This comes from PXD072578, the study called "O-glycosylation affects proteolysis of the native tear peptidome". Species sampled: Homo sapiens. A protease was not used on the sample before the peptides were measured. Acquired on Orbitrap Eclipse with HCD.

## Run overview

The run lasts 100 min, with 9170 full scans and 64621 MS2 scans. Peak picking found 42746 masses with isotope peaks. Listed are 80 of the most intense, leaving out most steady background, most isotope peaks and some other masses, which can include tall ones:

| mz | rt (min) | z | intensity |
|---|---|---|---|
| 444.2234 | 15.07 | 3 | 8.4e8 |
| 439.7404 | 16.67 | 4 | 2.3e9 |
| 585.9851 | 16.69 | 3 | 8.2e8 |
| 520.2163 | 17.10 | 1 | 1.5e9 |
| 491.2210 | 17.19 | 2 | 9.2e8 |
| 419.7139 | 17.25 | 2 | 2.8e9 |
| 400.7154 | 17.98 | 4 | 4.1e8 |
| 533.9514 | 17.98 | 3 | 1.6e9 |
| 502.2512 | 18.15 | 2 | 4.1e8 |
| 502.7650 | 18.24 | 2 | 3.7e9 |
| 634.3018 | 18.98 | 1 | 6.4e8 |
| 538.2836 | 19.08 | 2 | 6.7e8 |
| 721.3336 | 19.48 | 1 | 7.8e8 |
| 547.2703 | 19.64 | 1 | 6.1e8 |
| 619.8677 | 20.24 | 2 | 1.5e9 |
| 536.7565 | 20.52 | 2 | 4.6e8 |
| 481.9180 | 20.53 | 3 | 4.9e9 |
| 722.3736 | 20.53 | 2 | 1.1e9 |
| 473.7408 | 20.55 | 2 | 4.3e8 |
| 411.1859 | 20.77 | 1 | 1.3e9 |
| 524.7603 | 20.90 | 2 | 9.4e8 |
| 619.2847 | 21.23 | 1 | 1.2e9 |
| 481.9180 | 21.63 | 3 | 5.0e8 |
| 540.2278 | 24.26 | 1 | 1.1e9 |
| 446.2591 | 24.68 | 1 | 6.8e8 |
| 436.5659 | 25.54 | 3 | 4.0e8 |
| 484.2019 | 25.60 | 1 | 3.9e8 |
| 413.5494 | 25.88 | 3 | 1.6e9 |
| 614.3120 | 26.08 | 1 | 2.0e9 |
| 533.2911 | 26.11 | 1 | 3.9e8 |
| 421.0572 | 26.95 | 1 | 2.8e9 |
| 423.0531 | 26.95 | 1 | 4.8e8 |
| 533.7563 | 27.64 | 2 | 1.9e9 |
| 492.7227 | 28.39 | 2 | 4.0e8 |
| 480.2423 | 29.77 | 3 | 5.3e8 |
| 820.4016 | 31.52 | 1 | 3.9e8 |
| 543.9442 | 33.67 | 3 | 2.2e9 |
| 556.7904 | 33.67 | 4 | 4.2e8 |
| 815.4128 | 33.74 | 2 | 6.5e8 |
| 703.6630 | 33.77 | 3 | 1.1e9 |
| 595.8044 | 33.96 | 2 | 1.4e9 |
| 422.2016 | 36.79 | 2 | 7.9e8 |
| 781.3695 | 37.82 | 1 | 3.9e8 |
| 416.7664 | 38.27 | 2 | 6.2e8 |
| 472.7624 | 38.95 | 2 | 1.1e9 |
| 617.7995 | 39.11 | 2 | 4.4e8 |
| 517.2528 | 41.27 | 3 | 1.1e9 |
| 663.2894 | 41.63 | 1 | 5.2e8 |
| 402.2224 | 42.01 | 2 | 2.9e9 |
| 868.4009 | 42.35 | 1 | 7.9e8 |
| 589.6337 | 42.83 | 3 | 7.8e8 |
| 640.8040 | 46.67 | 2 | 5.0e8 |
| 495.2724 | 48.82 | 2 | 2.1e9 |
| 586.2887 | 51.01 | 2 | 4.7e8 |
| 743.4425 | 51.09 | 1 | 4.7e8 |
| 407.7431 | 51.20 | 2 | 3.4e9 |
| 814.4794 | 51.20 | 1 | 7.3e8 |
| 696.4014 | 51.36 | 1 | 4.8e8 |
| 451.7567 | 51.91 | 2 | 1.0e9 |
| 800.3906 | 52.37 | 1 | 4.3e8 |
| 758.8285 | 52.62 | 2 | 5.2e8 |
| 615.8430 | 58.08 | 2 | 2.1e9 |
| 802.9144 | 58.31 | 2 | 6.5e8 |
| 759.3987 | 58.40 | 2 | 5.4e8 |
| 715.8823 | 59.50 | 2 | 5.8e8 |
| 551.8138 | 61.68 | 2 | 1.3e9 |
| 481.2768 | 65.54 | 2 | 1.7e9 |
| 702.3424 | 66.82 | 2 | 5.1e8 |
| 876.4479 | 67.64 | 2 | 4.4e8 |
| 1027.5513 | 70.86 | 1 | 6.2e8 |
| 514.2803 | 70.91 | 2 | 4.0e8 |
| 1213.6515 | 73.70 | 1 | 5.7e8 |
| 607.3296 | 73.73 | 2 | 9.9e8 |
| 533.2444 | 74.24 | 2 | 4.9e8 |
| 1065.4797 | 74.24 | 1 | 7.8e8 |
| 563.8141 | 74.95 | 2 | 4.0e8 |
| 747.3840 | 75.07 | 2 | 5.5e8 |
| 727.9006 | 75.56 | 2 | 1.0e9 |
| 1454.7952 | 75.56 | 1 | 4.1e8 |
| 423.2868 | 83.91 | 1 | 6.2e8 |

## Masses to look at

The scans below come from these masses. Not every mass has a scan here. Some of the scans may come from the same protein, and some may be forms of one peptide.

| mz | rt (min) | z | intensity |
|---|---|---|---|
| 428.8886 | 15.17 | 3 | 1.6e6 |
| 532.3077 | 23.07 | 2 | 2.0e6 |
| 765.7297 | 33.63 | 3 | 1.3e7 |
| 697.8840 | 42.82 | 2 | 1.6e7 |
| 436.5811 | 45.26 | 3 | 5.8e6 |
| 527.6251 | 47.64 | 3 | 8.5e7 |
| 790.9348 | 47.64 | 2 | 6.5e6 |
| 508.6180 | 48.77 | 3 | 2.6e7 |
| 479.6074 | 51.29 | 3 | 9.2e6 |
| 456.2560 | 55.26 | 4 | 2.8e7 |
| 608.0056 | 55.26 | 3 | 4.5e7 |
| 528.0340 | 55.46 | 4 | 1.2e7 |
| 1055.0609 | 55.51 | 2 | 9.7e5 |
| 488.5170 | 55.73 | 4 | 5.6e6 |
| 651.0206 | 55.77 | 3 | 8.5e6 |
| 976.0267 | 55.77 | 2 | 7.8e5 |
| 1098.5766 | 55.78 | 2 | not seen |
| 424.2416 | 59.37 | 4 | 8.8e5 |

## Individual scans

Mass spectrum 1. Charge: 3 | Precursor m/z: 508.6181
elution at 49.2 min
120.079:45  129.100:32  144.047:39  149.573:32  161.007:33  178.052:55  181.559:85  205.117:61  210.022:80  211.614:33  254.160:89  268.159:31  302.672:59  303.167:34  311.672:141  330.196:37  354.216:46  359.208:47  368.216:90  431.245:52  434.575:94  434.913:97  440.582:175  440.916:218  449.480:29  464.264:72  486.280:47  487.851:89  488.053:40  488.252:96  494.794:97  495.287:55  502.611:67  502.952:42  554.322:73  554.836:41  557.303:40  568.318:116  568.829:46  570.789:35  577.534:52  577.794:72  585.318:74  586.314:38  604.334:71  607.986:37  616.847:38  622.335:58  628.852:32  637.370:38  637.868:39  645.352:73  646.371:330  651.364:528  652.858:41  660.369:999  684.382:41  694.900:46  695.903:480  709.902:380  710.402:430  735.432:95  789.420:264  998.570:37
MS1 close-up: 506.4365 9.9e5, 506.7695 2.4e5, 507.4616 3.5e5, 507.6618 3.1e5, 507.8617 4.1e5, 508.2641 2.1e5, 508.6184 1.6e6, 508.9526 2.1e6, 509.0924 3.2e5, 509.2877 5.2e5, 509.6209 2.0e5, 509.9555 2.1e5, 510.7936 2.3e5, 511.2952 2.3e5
What it could be:
#1 HRQLSLPRFPSVS	very strong
Protein: Proline-rich protein 4 (PRR4, Q16378)
Ion assignments: 205.117 (y2) | 789.420 (y7) | 211.614 (b3(2+)) | 268.159 (b4(2+)) | 622.335 (b5) | 311.672 (b5(2+)) | 735.432 (b6) | 368.216 (b6(2+)) | 494.794 (b8(2+)) | 568.318 (b9(2+)) | 616.847 (b10(2+)) | 660.369 (b11(2+)) | 709.902 (b12(2+)) | 604.334 (b5-H2O) | 302.672 (b5-H2O(2+)) | 303.167 (b5-NH3(2+)) | 359.208 (b6-H2O(2+)) | 486.280 (b8-NH3(2+)) | 651.364 (b11-H2O(2+)) | 502.611 (prec-H2O(3+)) | 502.952 (prec-NH3(3+)) | 254.160 (int. PR) | 684.382 (int. PRFPSV) | 120.079 (immonium F) | 710.402 (b12(2+) 13C)

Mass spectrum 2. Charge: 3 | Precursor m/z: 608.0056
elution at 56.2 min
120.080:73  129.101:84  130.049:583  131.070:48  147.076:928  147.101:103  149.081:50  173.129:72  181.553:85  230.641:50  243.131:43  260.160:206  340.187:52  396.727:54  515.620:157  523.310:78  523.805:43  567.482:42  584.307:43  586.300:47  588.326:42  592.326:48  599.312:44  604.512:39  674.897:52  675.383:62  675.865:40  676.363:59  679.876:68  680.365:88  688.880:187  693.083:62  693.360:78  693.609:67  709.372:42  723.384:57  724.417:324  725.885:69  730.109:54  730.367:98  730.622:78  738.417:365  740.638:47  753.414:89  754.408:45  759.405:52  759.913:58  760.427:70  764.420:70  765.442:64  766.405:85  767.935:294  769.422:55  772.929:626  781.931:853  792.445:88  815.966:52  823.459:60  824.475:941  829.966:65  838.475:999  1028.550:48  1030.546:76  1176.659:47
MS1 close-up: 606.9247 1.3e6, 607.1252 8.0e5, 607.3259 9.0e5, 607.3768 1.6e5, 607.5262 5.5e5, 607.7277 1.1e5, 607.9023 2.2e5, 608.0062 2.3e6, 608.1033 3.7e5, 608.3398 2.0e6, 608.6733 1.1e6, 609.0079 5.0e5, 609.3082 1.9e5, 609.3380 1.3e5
What it could be:
#1 GHRQLSLPRFPSVSLQ	very strong
Protein: Proline-rich protein 4 (PRR4, Q16378)
Ion assignments: 147.076 (y1) | 260.160 (y2) | 592.326 (b5) | 340.187 (b6(2+)) | 792.445 (b7) | 396.727 (b7(2+)) | 523.310 (b9(2+)) | 688.880 (b12(2+)) | 738.417 (b13(2+)) | 781.931 (b14(2+)) | 838.475 (b15(2+)) | 130.049 (y1-NH3) | 243.131 (y2-NH3) | 759.405 (y7-H2O) | 588.326 (b10-NH3(2+)) | 679.876 (b12-H2O(2+)) | 680.365 (b12-NH3(2+)) | 772.929 (b14-H2O(2+)) | 829.966 (b15-NH3(2+)) | 120.080 (immonium F)

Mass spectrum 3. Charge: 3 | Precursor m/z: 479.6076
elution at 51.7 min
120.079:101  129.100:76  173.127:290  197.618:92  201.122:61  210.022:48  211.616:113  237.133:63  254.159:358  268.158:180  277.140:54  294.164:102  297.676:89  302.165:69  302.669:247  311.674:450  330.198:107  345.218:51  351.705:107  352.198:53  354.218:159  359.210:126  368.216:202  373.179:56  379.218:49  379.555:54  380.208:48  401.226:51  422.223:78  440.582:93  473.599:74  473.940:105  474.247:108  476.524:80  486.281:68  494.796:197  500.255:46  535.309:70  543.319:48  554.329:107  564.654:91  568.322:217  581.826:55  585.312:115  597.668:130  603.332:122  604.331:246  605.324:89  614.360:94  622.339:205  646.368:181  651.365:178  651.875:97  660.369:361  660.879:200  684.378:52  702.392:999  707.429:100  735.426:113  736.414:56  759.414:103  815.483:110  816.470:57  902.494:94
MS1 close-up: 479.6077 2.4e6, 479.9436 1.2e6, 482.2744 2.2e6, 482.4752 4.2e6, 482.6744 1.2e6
Relative to scan 1, the neutral mass is about 87.03 Da lighter. The peaks in common include that scan's b4(2+), b5, b5(2+), b6, b6(2+), b8(2+), b9(2+) and b11(2+). Moved by the same mass: scan 1's y7 to 702.392 (y6 here).
What it could be:
#1 HRQLSLPRFPSV	very strong
Protein: Proline-rich protein 4 (PRR4, Q16378)
Ion assignments: 302.165 (y3) | 702.392 (y6) | 351.705 (y6(2+)) | 815.483 (y7) | 902.494 (y8) | 294.164 (b2) | 422.223 (b3) | 211.616 (b3(2+)) | 535.309 (b4) | 268.158 (b4(2+)) | 622.339 (b5) | 311.674 (b5(2+)) | 735.426 (b6) | 368.216 (b6(2+)) | 494.796 (b8(2+)) | 568.322 (b9(2+)) | 660.369 (b11(2+)) | 684.378 (y6-H2O) | 277.140 (b2-NH3) | 604.331 (b5-H2O) | 605.324 (b5-NH3) | 302.669 (b5-H2O(2+)) | 359.210 (b6-H2O(2+)) | 486.281 (b8-NH3(2+)) | 651.365 (b11-H2O(2+)) | 707.429 (a6) | 473.599 (prec-H2O(3+)) | 473.940 (prec-NH3(3+)) | 173.127 (int. LS-CO) | 201.122 (int. LS) | 254.159 (int. PR) | 401.226 (int. PRF) | 585.312 (int. PRFPS) | 120.079 (immonium F)

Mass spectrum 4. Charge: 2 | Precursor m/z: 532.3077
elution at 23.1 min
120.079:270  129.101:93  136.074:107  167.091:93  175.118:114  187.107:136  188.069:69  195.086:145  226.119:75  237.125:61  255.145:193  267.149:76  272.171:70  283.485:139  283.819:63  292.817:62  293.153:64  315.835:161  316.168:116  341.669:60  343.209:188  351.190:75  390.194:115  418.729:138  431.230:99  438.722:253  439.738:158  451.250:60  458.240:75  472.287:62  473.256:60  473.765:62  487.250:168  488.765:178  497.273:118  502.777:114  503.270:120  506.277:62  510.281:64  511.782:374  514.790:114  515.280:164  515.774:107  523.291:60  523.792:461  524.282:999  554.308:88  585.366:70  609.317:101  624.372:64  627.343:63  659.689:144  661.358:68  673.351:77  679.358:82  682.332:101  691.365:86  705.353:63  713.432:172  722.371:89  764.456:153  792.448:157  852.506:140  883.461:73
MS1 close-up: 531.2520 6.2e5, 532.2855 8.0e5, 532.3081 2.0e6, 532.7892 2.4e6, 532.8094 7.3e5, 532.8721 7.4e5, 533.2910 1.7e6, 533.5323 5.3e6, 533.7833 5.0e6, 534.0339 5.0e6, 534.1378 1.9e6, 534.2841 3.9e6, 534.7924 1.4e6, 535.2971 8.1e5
What it could be:
#1 GHRQLSLPR	very strong
Protein: Proline-rich protein 4 (PRR4, Q16378)
Ion assignments: 175.118 (y1) | 272.171 (y2) | 472.287 (y4) | 585.366 (y5) | 713.432 (y6) | 195.086 (b2) | 351.190 (b3) | 679.358 (b6) | 792.448 (b7) | 255.145 (y2-NH3) | 852.506 (y7-NH3) | 661.358 (b6-H2O) | 167.091 (a2) | 523.792 (prec-NH3(2+))

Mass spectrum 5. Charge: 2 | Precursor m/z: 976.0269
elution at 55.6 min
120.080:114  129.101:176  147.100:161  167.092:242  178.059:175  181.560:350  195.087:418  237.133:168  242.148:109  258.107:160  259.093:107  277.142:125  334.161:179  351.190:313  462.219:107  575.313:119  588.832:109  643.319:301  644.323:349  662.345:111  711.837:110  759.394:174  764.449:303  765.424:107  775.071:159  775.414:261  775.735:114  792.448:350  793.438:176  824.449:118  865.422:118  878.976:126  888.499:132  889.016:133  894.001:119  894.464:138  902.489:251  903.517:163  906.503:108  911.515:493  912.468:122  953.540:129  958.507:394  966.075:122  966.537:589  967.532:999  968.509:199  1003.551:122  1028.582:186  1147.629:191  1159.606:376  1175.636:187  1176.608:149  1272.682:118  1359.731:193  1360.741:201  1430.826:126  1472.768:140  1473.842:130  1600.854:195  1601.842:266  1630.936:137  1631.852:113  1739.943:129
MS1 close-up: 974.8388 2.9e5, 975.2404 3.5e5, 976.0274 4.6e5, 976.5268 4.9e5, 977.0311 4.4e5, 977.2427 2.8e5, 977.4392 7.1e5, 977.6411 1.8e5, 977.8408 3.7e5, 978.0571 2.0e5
Compared with scan 4, this peptide measures about 887.44 Da heavier. Recurring here: that scan's b2, b3 and b7. Moved by the same mass: that scan's y2 to 1159.606 (y10 here), y4 to 1359.731 (y12 here), y6 to 1600.854 (y14 here).
What it could be:
#1 GHRQLSLPRFPSVSLQE	very strong
Protein: Proline-rich protein 4 (PRR4, Q16378)
Ion assignments: 575.313 (y5) | 662.345 (y6) | 759.394 (y7) | 1159.606 (y10) | 1272.682 (y11) | 1359.731 (y12) | 1600.854 (y14) | 878.976 (y15(2+)) | 195.087 (b2) | 351.190 (b3) | 792.448 (b7) | 902.489 (b16(2+)) | 258.107 (y2-H2O) | 259.093 (y2-NH3) | 644.323 (y6-H2O) | 1739.943 (y15-NH3) | 334.161 (b3-NH3) | 462.219 (b4-NH3) | 775.414 (b7-NH3) | 1028.582 (b9-NH3) | 1175.636 (b10-NH3) | 894.001 (b16-NH3(2+)) | 167.092 (a2) | 764.449 (a7) | 967.532 (prec-NH3(2+)) | 242.148 (int. QL) | 120.080 (immonium F) | 1360.741 (y12 13C)

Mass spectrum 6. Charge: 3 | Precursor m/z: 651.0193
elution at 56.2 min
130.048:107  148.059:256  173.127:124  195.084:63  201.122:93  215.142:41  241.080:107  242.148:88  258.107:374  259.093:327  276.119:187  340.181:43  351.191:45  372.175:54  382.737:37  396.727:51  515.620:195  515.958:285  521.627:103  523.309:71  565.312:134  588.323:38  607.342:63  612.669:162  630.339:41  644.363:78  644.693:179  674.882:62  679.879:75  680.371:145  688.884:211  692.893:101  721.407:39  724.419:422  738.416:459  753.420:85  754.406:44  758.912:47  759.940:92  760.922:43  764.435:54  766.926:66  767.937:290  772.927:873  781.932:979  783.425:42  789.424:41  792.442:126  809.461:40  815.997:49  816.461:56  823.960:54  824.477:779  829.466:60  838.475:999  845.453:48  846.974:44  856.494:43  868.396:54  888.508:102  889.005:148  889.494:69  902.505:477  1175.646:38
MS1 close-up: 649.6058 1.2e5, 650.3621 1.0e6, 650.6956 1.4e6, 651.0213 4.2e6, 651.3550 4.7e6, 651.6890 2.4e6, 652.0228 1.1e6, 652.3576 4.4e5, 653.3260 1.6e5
The same neutral mass as scan 5, at another charge. Recurring here: that scan's b2, b3, b7 and b16(2+).
What it could be:
#1 GHRQLSLPRFPSVSLQE	very strong
Protein: Proline-rich protein 4 (PRR4, Q16378)
Ion assignments: 148.059 (y1) | 276.119 (y2) | 680.371 (y12(2+)) | 195.084 (b2) | 351.191 (b3) | 340.181 (b6(2+)) | 792.442 (b7) | 396.727 (b7(2+)) | 889.494 (b8) | 523.309 (b9(2+)) | 688.884 (b12(2+)) | 738.416 (b13(2+)) | 781.932 (b14(2+)) | 838.475 (b15(2+)) | 902.505 (b16(2+)) | 130.048 (y1-H2O) | 258.107 (y2-H2O) | 259.093 (y2-NH3) | 372.175 (y3-NH3) | 1175.646 (b10-NH3) | 588.323 (b10-NH3(2+)) | 679.879 (b12-H2O(2+)) | 772.927 (b14-H2O(2+)) | 829.466 (b15-H2O(2+)) | 173.127 (int. LS-CO) | 201.122 (int. LS) | 242.148 (int. QL)

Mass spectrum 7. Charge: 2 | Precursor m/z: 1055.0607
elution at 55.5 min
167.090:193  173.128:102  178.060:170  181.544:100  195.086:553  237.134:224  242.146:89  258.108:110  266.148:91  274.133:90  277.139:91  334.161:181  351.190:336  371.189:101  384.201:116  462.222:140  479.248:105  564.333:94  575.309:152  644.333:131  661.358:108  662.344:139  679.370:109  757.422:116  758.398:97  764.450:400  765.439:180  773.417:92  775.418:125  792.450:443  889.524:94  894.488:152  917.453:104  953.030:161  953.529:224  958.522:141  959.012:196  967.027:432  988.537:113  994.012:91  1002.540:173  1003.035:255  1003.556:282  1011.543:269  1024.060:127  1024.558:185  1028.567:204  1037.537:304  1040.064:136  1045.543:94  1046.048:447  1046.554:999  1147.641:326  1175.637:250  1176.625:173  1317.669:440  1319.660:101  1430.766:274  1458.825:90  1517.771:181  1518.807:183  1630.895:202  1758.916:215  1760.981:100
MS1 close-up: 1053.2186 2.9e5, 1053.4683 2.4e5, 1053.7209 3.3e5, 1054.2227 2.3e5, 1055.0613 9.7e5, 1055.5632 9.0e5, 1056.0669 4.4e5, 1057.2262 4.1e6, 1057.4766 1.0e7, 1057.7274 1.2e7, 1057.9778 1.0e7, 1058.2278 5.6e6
Compared with scan 5, this peptide measures about 158.07 Da heavier. Recurring here: scan 5's b2, b3 and b7. Moved by the same mass: that scan's y7 to 917.453 (y9 here), y10 to 1317.669 (y12 here), y11 to 1430.766 (y13 here), y12 to 1517.771 (y14 here), y14 to 1758.916 (y16 here).
What it could be:
#1 GHRQLSLPRFPSVSLQEAS	very strong
Protein: Proline-rich protein 4 (PRR4, Q16378)
Ion assignments: 917.453 (y9) | 1317.669 (y12) | 1430.766 (y13) | 1517.771 (y14) | 1630.895 (y15) | 1758.916 (y16) | 195.086 (b2) | 351.190 (b3) | 479.248 (b4) | 679.370 (b6) | 792.450 (b7) | 967.027 (b17(2+)) | 1002.540 (b18(2+)) | 334.161 (b3-NH3) | 462.222 (b4-NH3) | 575.309 (b5-NH3) | 661.358 (b6-H2O) | 662.344 (b6-NH3) | 775.418 (b7-NH3) | 1028.567 (b9-NH3) | 1175.637 (b10-NH3) | 1458.825 (b13-NH3) | 773.417 (b14-NH3(2+)) | 958.522 (b17-NH3(2+)) | 994.012 (b18-NH3(2+)) | 167.090 (a2) | 764.450 (a7) | 1046.048 (prec-H2O(2+)) | 1046.554 (prec-NH3(2+)) | 258.108 (int. QE) | 1003.035 (b18(2+) 13C)

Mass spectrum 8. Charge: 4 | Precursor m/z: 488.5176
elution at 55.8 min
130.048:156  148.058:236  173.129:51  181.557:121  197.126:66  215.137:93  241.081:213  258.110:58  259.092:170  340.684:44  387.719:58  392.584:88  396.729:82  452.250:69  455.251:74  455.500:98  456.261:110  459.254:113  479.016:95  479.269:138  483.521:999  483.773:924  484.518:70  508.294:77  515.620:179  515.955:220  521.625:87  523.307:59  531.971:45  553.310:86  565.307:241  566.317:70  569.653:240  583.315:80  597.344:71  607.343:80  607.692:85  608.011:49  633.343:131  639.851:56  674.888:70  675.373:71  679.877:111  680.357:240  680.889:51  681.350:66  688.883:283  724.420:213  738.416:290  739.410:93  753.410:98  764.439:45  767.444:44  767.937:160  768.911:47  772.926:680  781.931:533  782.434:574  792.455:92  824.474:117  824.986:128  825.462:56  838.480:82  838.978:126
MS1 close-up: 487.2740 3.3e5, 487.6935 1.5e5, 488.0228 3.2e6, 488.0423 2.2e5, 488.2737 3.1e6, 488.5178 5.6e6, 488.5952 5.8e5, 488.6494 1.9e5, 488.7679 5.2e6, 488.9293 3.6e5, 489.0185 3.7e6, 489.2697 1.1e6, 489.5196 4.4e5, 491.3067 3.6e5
Same neutral mass as scan 6, in a different charge state and at about the same time. Shared peaks include that scan's b7(2+), b9(2+), b12(2+), b13(2+), b14(2+), b15(2+), y1 and y12(2+).
What it could be:
#1 GHRQLSLPRFPSVSLQE	very strong
Protein: Proline-rich protein 4 (PRR4, Q16378)
Ion assignments: 148.058 (y1) | 680.357 (y12(2+)) | 792.455 (b7) | 396.729 (b7(2+)) | 523.307 (b9(2+)) | 688.883 (b12(2+)) | 738.416 (b13(2+)) | 781.931 (b14(2+)) | 521.625 (b14(3+)) | 838.480 (b15(2+)) | 130.048 (y1-H2O) | 258.110 (y2-H2O) | 259.092 (y2-NH3) | 387.719 (b7-H2O(2+)) | 679.877 (b12-H2O(2+)) | 772.926 (b14-H2O(2+)) | 782.434 (b14(2+) 13C) | 838.978 (b15(2+) 13C)

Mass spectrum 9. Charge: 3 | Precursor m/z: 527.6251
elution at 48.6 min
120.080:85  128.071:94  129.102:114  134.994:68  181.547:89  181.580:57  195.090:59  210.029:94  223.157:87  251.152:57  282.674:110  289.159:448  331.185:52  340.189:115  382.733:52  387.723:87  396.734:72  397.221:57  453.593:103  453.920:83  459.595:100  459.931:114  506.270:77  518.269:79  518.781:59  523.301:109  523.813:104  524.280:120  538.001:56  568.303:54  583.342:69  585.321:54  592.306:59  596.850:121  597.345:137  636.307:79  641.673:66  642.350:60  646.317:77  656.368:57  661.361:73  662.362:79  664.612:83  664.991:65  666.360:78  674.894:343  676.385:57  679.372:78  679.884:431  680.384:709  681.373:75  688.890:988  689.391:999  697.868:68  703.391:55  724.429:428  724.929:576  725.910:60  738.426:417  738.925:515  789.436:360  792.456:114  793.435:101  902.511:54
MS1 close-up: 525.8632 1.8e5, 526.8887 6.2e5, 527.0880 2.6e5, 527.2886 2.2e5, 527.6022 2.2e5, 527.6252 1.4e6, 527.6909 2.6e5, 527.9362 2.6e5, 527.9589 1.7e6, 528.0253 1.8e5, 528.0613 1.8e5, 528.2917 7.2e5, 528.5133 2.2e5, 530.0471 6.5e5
Against scan 1, the neutral mass is about 57.02 Da heavier. Shared peaks include scan 1's y7. Moved by the same mass, divided by the ion's charge: that scan's b5 to 679.372 (b6 here), b5(2+) to 340.189 (b6(2+) here), b6 to 792.456 (b7 here), b6(2+) to 396.734 (b7(2+) here), b11(2+) to 688.890 (b12(2+) here).
What it could be:
#1 GHRQLSLPRFPSVS	very strong
Protein: Proline-rich protein 4 (PRR4, Q16378)
Ion assignments: 789.436 (y7) | 902.511 (y8) | 195.090 (b2) | 679.372 (b6) | 340.189 (b6(2+)) | 792.456 (b7) | 396.734 (b7(2+)) | 596.850 (b10(2+)) | 688.890 (b12(2+)) | 738.426 (b13(2+)) | 518.269 (y5-H2O) | 661.361 (b6-H2O) | 331.185 (b6-H2O(2+)) | 387.723 (b7-H2O(2+)) | 679.884 (b12-H2O(2+)) | 680.384 (b12-NH3(2+)) | 585.321 (int. PRFPS) | 120.080 (immonium F) | 689.391 (b12(2+) 13C) | 738.925 (b13(2+) 13C)

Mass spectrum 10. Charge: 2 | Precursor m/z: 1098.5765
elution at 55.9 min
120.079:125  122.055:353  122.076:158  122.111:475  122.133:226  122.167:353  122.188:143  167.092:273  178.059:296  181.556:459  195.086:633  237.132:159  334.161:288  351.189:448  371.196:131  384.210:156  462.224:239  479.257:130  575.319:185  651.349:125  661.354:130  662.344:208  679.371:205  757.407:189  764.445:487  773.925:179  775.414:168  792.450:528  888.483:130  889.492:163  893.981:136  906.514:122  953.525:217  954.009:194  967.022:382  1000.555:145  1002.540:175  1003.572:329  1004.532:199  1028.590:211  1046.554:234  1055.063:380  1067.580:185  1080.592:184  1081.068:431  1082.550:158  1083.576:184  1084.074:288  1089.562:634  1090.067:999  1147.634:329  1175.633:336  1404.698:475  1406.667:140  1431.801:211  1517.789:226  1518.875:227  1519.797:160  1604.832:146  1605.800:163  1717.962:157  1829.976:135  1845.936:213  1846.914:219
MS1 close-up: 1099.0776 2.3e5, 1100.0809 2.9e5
Relative to scan 7, the neutral mass is about 87.03 Da heavier. The peaks in common include that scan's b2, b3, b6, b7, b17(2+) and b18(2+). Shifted by that mass: scan 7's y12 to 1404.698 (y13 here), y13 to 1517.789 (y14 here), y14 to 1604.832 (y15 here), y16 to 1845.936 (y17 here).
What it could be:
#1 GHRQLSLPRFPSVSLQEASS	strong
Protein: Proline-rich protein 4 (PRR4, Q16378)
Ion assignments: 1404.698 (y13) | 1517.789 (y14) | 1604.832 (y15) | 1845.936 (y17) | 195.086 (b2) | 351.189 (b3) | 679.371 (b6) | 792.450 (b7) | 889.492 (b8) | 967.022 (b17(2+)) | 1002.540 (b18(2+)) | 334.161 (b3-NH3) | 462.224 (b4-NH3) | 661.354 (b6-H2O) | 662.344 (b6-NH3) | 775.414 (b7-NH3) | 1028.590 (b9-NH3) | 1175.633 (b10-NH3) | 893.981 (b16-NH3(2+)) | 167.092 (a2) | 764.445 (a7) | 1089.562 (prec-H2O(2+)) | 1090.067 (prec-NH3(2+)) | 120.079 (immonium F)

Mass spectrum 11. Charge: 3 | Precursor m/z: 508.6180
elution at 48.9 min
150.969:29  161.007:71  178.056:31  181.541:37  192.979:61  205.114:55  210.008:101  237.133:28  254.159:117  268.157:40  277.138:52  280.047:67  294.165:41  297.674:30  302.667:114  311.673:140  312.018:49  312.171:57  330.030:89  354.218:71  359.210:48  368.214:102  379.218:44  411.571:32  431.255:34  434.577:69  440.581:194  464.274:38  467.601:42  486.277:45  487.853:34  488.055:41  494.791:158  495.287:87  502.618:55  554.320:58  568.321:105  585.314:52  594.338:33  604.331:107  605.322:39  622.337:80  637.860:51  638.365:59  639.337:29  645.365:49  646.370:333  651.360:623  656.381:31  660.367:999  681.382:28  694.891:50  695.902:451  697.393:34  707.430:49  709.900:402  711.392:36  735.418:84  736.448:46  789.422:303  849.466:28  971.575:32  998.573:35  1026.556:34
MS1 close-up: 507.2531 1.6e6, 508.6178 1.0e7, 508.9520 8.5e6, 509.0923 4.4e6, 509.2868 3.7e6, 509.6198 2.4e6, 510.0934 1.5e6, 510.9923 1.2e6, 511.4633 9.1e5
The same precursor as scan 1 and at about the same time. The peaks in common include scan 1's b6, b6(2+), b8(2+), b9(2+), b11(2+), b12(2+), y2 and y7.
What it could be:
#1 HRQLSLPRFPSVS	very strong
Protein: Proline-rich protein 4 (PRR4, Q16378)
Ion assignments: 205.114 (y2) | 789.422 (y7) | 294.165 (b2) | 268.157 (b4(2+)) | 622.337 (b5) | 311.673 (b5(2+)) | 735.418 (b6) | 368.214 (b6(2+)) | 494.791 (b8(2+)) | 568.321 (b9(2+)) | 660.367 (b11(2+)) | 709.900 (b12(2+)) | 277.138 (b2-NH3) | 604.331 (b5-H2O) | 302.667 (b5-H2O(2+)) | 359.210 (b6-H2O(2+)) | 486.277 (b8-NH3(2+)) | 651.360 (b11-H2O(2+)) | 707.430 (a6) | 502.618 (prec-H2O(3+)) | 254.159 (int. PR) | 585.314 (int. PRFPS)

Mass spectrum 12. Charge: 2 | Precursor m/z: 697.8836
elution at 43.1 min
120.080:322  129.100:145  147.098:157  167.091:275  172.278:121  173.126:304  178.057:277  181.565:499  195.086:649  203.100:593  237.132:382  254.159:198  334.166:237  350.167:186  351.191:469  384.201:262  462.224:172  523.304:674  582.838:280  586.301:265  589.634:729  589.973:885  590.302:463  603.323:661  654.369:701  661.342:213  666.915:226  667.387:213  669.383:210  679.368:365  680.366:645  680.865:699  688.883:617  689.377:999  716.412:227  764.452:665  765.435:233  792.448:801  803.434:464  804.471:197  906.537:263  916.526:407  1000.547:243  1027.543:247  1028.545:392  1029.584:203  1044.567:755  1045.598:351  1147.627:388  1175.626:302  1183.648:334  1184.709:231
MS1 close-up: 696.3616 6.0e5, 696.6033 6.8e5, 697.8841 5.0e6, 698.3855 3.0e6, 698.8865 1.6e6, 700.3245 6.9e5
Relative to scan 9, the neutral mass is about 186.10 Da lighter. The peaks in common include that scan's b2, b6 and b7. Shifted by that mass: that scan's y7 to 603.323 (y5 here), y8 to 716.412 (y6 here).
What it could be:
#1 GHRQLSLPRFPS	very strong
Protein: Proline-rich protein 4 (PRR4, Q16378)
Ion assignments: 203.100 (y2) | 350.167 (y3) | 603.323 (y5) | 716.412 (y6) | 803.434 (y7) | 916.526 (y8) | 1044.567 (y9) | 669.383 (y11(2+)) | 195.086 (b2) | 351.191 (b3) | 679.368 (b6) | 792.448 (b7) | 1045.598 (b9) | 523.304 (b9(2+)) | 586.301 (y5-NH3) | 1027.543 (y9-NH3) | 1183.648 (y10-NH3) | 334.166 (b3-NH3) | 462.224 (b4-NH3) | 661.342 (b6-H2O) | 1175.626 (b10-NH3) | 167.091 (a2) | 764.452 (a7) | 688.883 (prec-H2O(2+)) | 689.377 (prec-NH3(2+)) | 254.159 (int. PR) | 120.080 (immonium F)

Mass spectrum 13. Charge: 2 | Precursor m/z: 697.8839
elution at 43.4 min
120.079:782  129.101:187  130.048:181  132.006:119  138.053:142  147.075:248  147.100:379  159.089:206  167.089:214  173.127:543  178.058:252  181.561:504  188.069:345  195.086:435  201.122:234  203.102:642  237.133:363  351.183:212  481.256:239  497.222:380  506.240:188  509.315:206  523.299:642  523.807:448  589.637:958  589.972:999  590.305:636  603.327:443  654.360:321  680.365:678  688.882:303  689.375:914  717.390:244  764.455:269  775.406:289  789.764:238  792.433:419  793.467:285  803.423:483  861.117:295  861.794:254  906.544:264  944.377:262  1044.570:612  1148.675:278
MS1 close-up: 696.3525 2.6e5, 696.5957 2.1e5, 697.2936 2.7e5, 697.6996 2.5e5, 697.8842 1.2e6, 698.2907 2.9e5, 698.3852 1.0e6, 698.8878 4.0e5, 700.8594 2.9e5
Same precursor as scan 12 and at about the same time. The peaks in common include scan 12's b2, b3, b7, b9(2+), y2, y5, y7 and y9.
What it could be:
#1 GHRQLSLPRFPS	strong
Protein: Proline-rich protein 4 (PRR4, Q16378)
Ion assignments: 203.102 (y2) | 603.327 (y5) | 803.423 (y7) | 1044.570 (y9) | 195.086 (b2) | 351.183 (b3) | 792.433 (b7) | 523.299 (b9(2+)) | 775.406 (b7-NH3) | 167.089 (a2) | 688.882 (prec-H2O(2+)) | 689.375 (prec-NH3(2+)) | 120.079 (immonium F)

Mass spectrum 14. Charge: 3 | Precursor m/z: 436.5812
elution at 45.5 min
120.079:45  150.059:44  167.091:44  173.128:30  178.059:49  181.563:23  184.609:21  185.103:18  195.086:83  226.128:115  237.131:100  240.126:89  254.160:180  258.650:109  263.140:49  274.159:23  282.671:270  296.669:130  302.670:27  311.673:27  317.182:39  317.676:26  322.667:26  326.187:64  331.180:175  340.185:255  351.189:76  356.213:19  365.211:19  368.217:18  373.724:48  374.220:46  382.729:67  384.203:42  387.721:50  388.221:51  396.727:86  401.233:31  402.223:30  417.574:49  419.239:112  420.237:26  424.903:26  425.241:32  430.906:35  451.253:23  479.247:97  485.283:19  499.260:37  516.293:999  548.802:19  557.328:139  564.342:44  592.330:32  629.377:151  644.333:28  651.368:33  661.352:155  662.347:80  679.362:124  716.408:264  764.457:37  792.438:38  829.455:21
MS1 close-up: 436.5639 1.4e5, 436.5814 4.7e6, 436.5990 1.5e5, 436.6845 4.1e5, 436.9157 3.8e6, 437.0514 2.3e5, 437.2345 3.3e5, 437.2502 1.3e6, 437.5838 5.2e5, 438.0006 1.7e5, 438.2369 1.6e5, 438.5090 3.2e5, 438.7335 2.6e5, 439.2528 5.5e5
Against scan 12, this peptide measures about 87.03 Da lighter. Shared peaks include scan 12's b2, b3 and b6. Shifted by that mass: scan 12's y3 to 263.140 (y2 here), y5 to 516.293 (y4 here), y6 to 629.377 (y5 here), y7 to 716.408 (y6 here).
What it could be:
#1 GHRQLSLPRFP	very strong
Protein: Proline-rich protein 4 (PRR4, Q16378)
Ion assignments: 263.140 (y2) | 419.239 (y3) | 516.293 (y4) | 258.650 (y4(2+)) | 629.377 (y5) | 716.408 (y6) | 557.328 (y9(2+)) | 417.574 (y10(3+)) | 195.086 (b2) | 351.189 (b3) | 479.247 (b4) | 240.126 (b4(2+)) | 592.330 (b5) | 296.669 (b5(2+)) | 679.362 (b6) | 340.185 (b6(2+)) | 396.727 (b7(2+)) | 661.352 (b6-H2O) | 331.180 (b6-H2O(2+)) | 387.721 (b7-H2O(2+)) | 167.091 (a2) | 451.253 (a4) | 651.368 (a6) | 430.906 (prec-NH3(3+)) | 254.160 (int. PR) | 485.283 (int. RQLS) | 120.079 (immonium F)

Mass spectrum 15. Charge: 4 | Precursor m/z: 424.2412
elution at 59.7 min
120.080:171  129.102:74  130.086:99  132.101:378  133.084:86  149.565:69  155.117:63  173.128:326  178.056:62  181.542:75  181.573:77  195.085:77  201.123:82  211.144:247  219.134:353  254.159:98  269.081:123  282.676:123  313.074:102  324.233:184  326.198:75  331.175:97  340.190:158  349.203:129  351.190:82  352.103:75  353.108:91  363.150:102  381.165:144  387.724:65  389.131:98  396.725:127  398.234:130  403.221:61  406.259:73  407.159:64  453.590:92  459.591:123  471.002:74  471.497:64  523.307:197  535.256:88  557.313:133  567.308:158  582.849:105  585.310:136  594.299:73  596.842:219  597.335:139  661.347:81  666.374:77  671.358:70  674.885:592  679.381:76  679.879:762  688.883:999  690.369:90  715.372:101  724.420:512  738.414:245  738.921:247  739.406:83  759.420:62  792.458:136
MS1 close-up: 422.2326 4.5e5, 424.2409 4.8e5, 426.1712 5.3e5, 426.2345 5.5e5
Relative to scan 9, this peptide measures about 113.08 Da heavier. Shared peaks include scan 9's b2, b6(2+), b7, b7(2+), b10(2+), b12(2+) and b13(2+).
What it could be:
#1 GHRQLSLPRFPSVSL	very strong
Protein: Proline-rich protein 4 (PRR4, Q16378)
Ion assignments: 132.101 (y1) | 219.134 (y2) | 195.085 (b2) | 351.190 (b3) | 340.190 (b6(2+)) | 792.458 (b7) | 396.725 (b7(2+)) | 523.307 (b9(2+)) | 349.203 (b9(3+)) | 596.842 (b10(2+)) | 398.234 (b10(3+)) | 688.883 (b12(2+)) | 459.591 (b12(3+)) | 738.414 (b13(2+)) | 201.123 (y2-H2O) | 661.347 (b6-H2O) | 331.175 (b6-H2O(2+)) | 387.724 (b7-H2O(2+)) | 679.879 (b12-H2O(2+)) | 211.144 (int. LP) | 120.080 (immonium F) | 738.921 (b13(2+) 13C)

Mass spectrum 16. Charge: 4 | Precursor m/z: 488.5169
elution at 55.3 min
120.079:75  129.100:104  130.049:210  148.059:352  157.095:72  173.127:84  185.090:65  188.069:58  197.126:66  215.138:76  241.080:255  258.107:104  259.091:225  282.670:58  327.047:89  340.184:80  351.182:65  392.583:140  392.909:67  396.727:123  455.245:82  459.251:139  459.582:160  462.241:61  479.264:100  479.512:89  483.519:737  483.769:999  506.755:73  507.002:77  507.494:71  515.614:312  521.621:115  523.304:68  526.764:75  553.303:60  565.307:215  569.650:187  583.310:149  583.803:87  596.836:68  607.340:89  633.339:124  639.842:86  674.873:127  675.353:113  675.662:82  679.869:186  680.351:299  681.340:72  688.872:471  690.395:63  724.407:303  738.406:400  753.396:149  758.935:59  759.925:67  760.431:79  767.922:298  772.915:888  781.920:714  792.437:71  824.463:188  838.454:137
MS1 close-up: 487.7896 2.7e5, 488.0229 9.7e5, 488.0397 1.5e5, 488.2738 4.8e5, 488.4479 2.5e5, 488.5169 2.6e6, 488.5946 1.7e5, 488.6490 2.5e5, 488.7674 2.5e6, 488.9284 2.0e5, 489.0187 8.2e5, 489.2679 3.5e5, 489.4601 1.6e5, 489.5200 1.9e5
Same neutral mass as scan 6, in a different charge state. The peaks in common include that scan's b6(2+), b7, b7(2+), b9(2+), b12(2+), b13(2+), b14(2+) and y1.
What it could be:
#1 GHRQLSLPRFPSVSLQE	very strong
Protein: Proline-rich protein 4 (PRR4, Q16378)
Ion assignments: 148.059 (y1) | 680.351 (y12(2+)) | 351.182 (b3) | 340.184 (b6(2+)) | 792.437 (b7) | 396.727 (b7(2+)) | 523.304 (b9(2+)) | 596.836 (b10(2+)) | 688.872 (b12(2+)) | 459.582 (b12(3+)) | 738.406 (b13(2+)) | 781.920 (b14(2+)) | 521.621 (b14(3+)) | 838.454 (b15(2+)) | 130.049 (y1-H2O) | 258.107 (y2-H2O) | 259.091 (y2-NH3) | 679.869 (b12-H2O(2+)) | 772.915 (b14-H2O(2+)) | 120.079 (immonium F)

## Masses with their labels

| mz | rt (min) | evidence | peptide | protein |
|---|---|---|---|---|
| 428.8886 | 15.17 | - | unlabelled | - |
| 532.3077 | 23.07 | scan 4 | GHRQLSLPR | PRR4 |
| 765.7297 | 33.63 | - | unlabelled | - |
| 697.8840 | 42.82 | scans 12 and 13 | GHRQLSLPRFPS | PRR4 |
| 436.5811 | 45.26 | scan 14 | GHRQLSLPRFP | PRR4 |
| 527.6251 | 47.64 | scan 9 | GHRQLSLPRFPSVS | PRR4 |
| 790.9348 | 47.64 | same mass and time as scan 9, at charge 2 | GHRQLSLPRFPSVS | PRR4 |
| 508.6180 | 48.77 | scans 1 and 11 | HRQLSLPRFPSVS | PRR4 |
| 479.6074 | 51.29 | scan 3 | HRQLSLPRFPSV | PRR4 |
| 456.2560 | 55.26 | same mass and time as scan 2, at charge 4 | GHRQLSLPRFPSVSLQ | PRR4 |
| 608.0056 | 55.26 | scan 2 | GHRQLSLPRFPSVSLQ | PRR4 |
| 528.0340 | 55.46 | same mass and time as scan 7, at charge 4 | GHRQLSLPRFPSVSLQEAS | PRR4 |
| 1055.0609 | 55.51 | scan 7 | GHRQLSLPRFPSVSLQEAS | PRR4 |
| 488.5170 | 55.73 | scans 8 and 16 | GHRQLSLPRFPSVSLQE | PRR4 |
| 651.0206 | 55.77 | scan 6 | GHRQLSLPRFPSVSLQE | PRR4 |
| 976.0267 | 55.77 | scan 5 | GHRQLSLPRFPSVSLQE | PRR4 |
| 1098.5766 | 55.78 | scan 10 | GHRQLSLPRFPSVSLQEASS | PRR4 |
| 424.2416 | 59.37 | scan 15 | GHRQLSLPRFPSVSL | PRR4 |

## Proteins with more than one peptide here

- Scans 1, 2, 3, 4, 5, 6, 7, 8, 9, 10, 11, 12, 13, 14, 15 and 16: 11 peptides of Proline-rich protein 4 (PRR4, Q16378). These scans cover residues 98-117 of its 134 residues.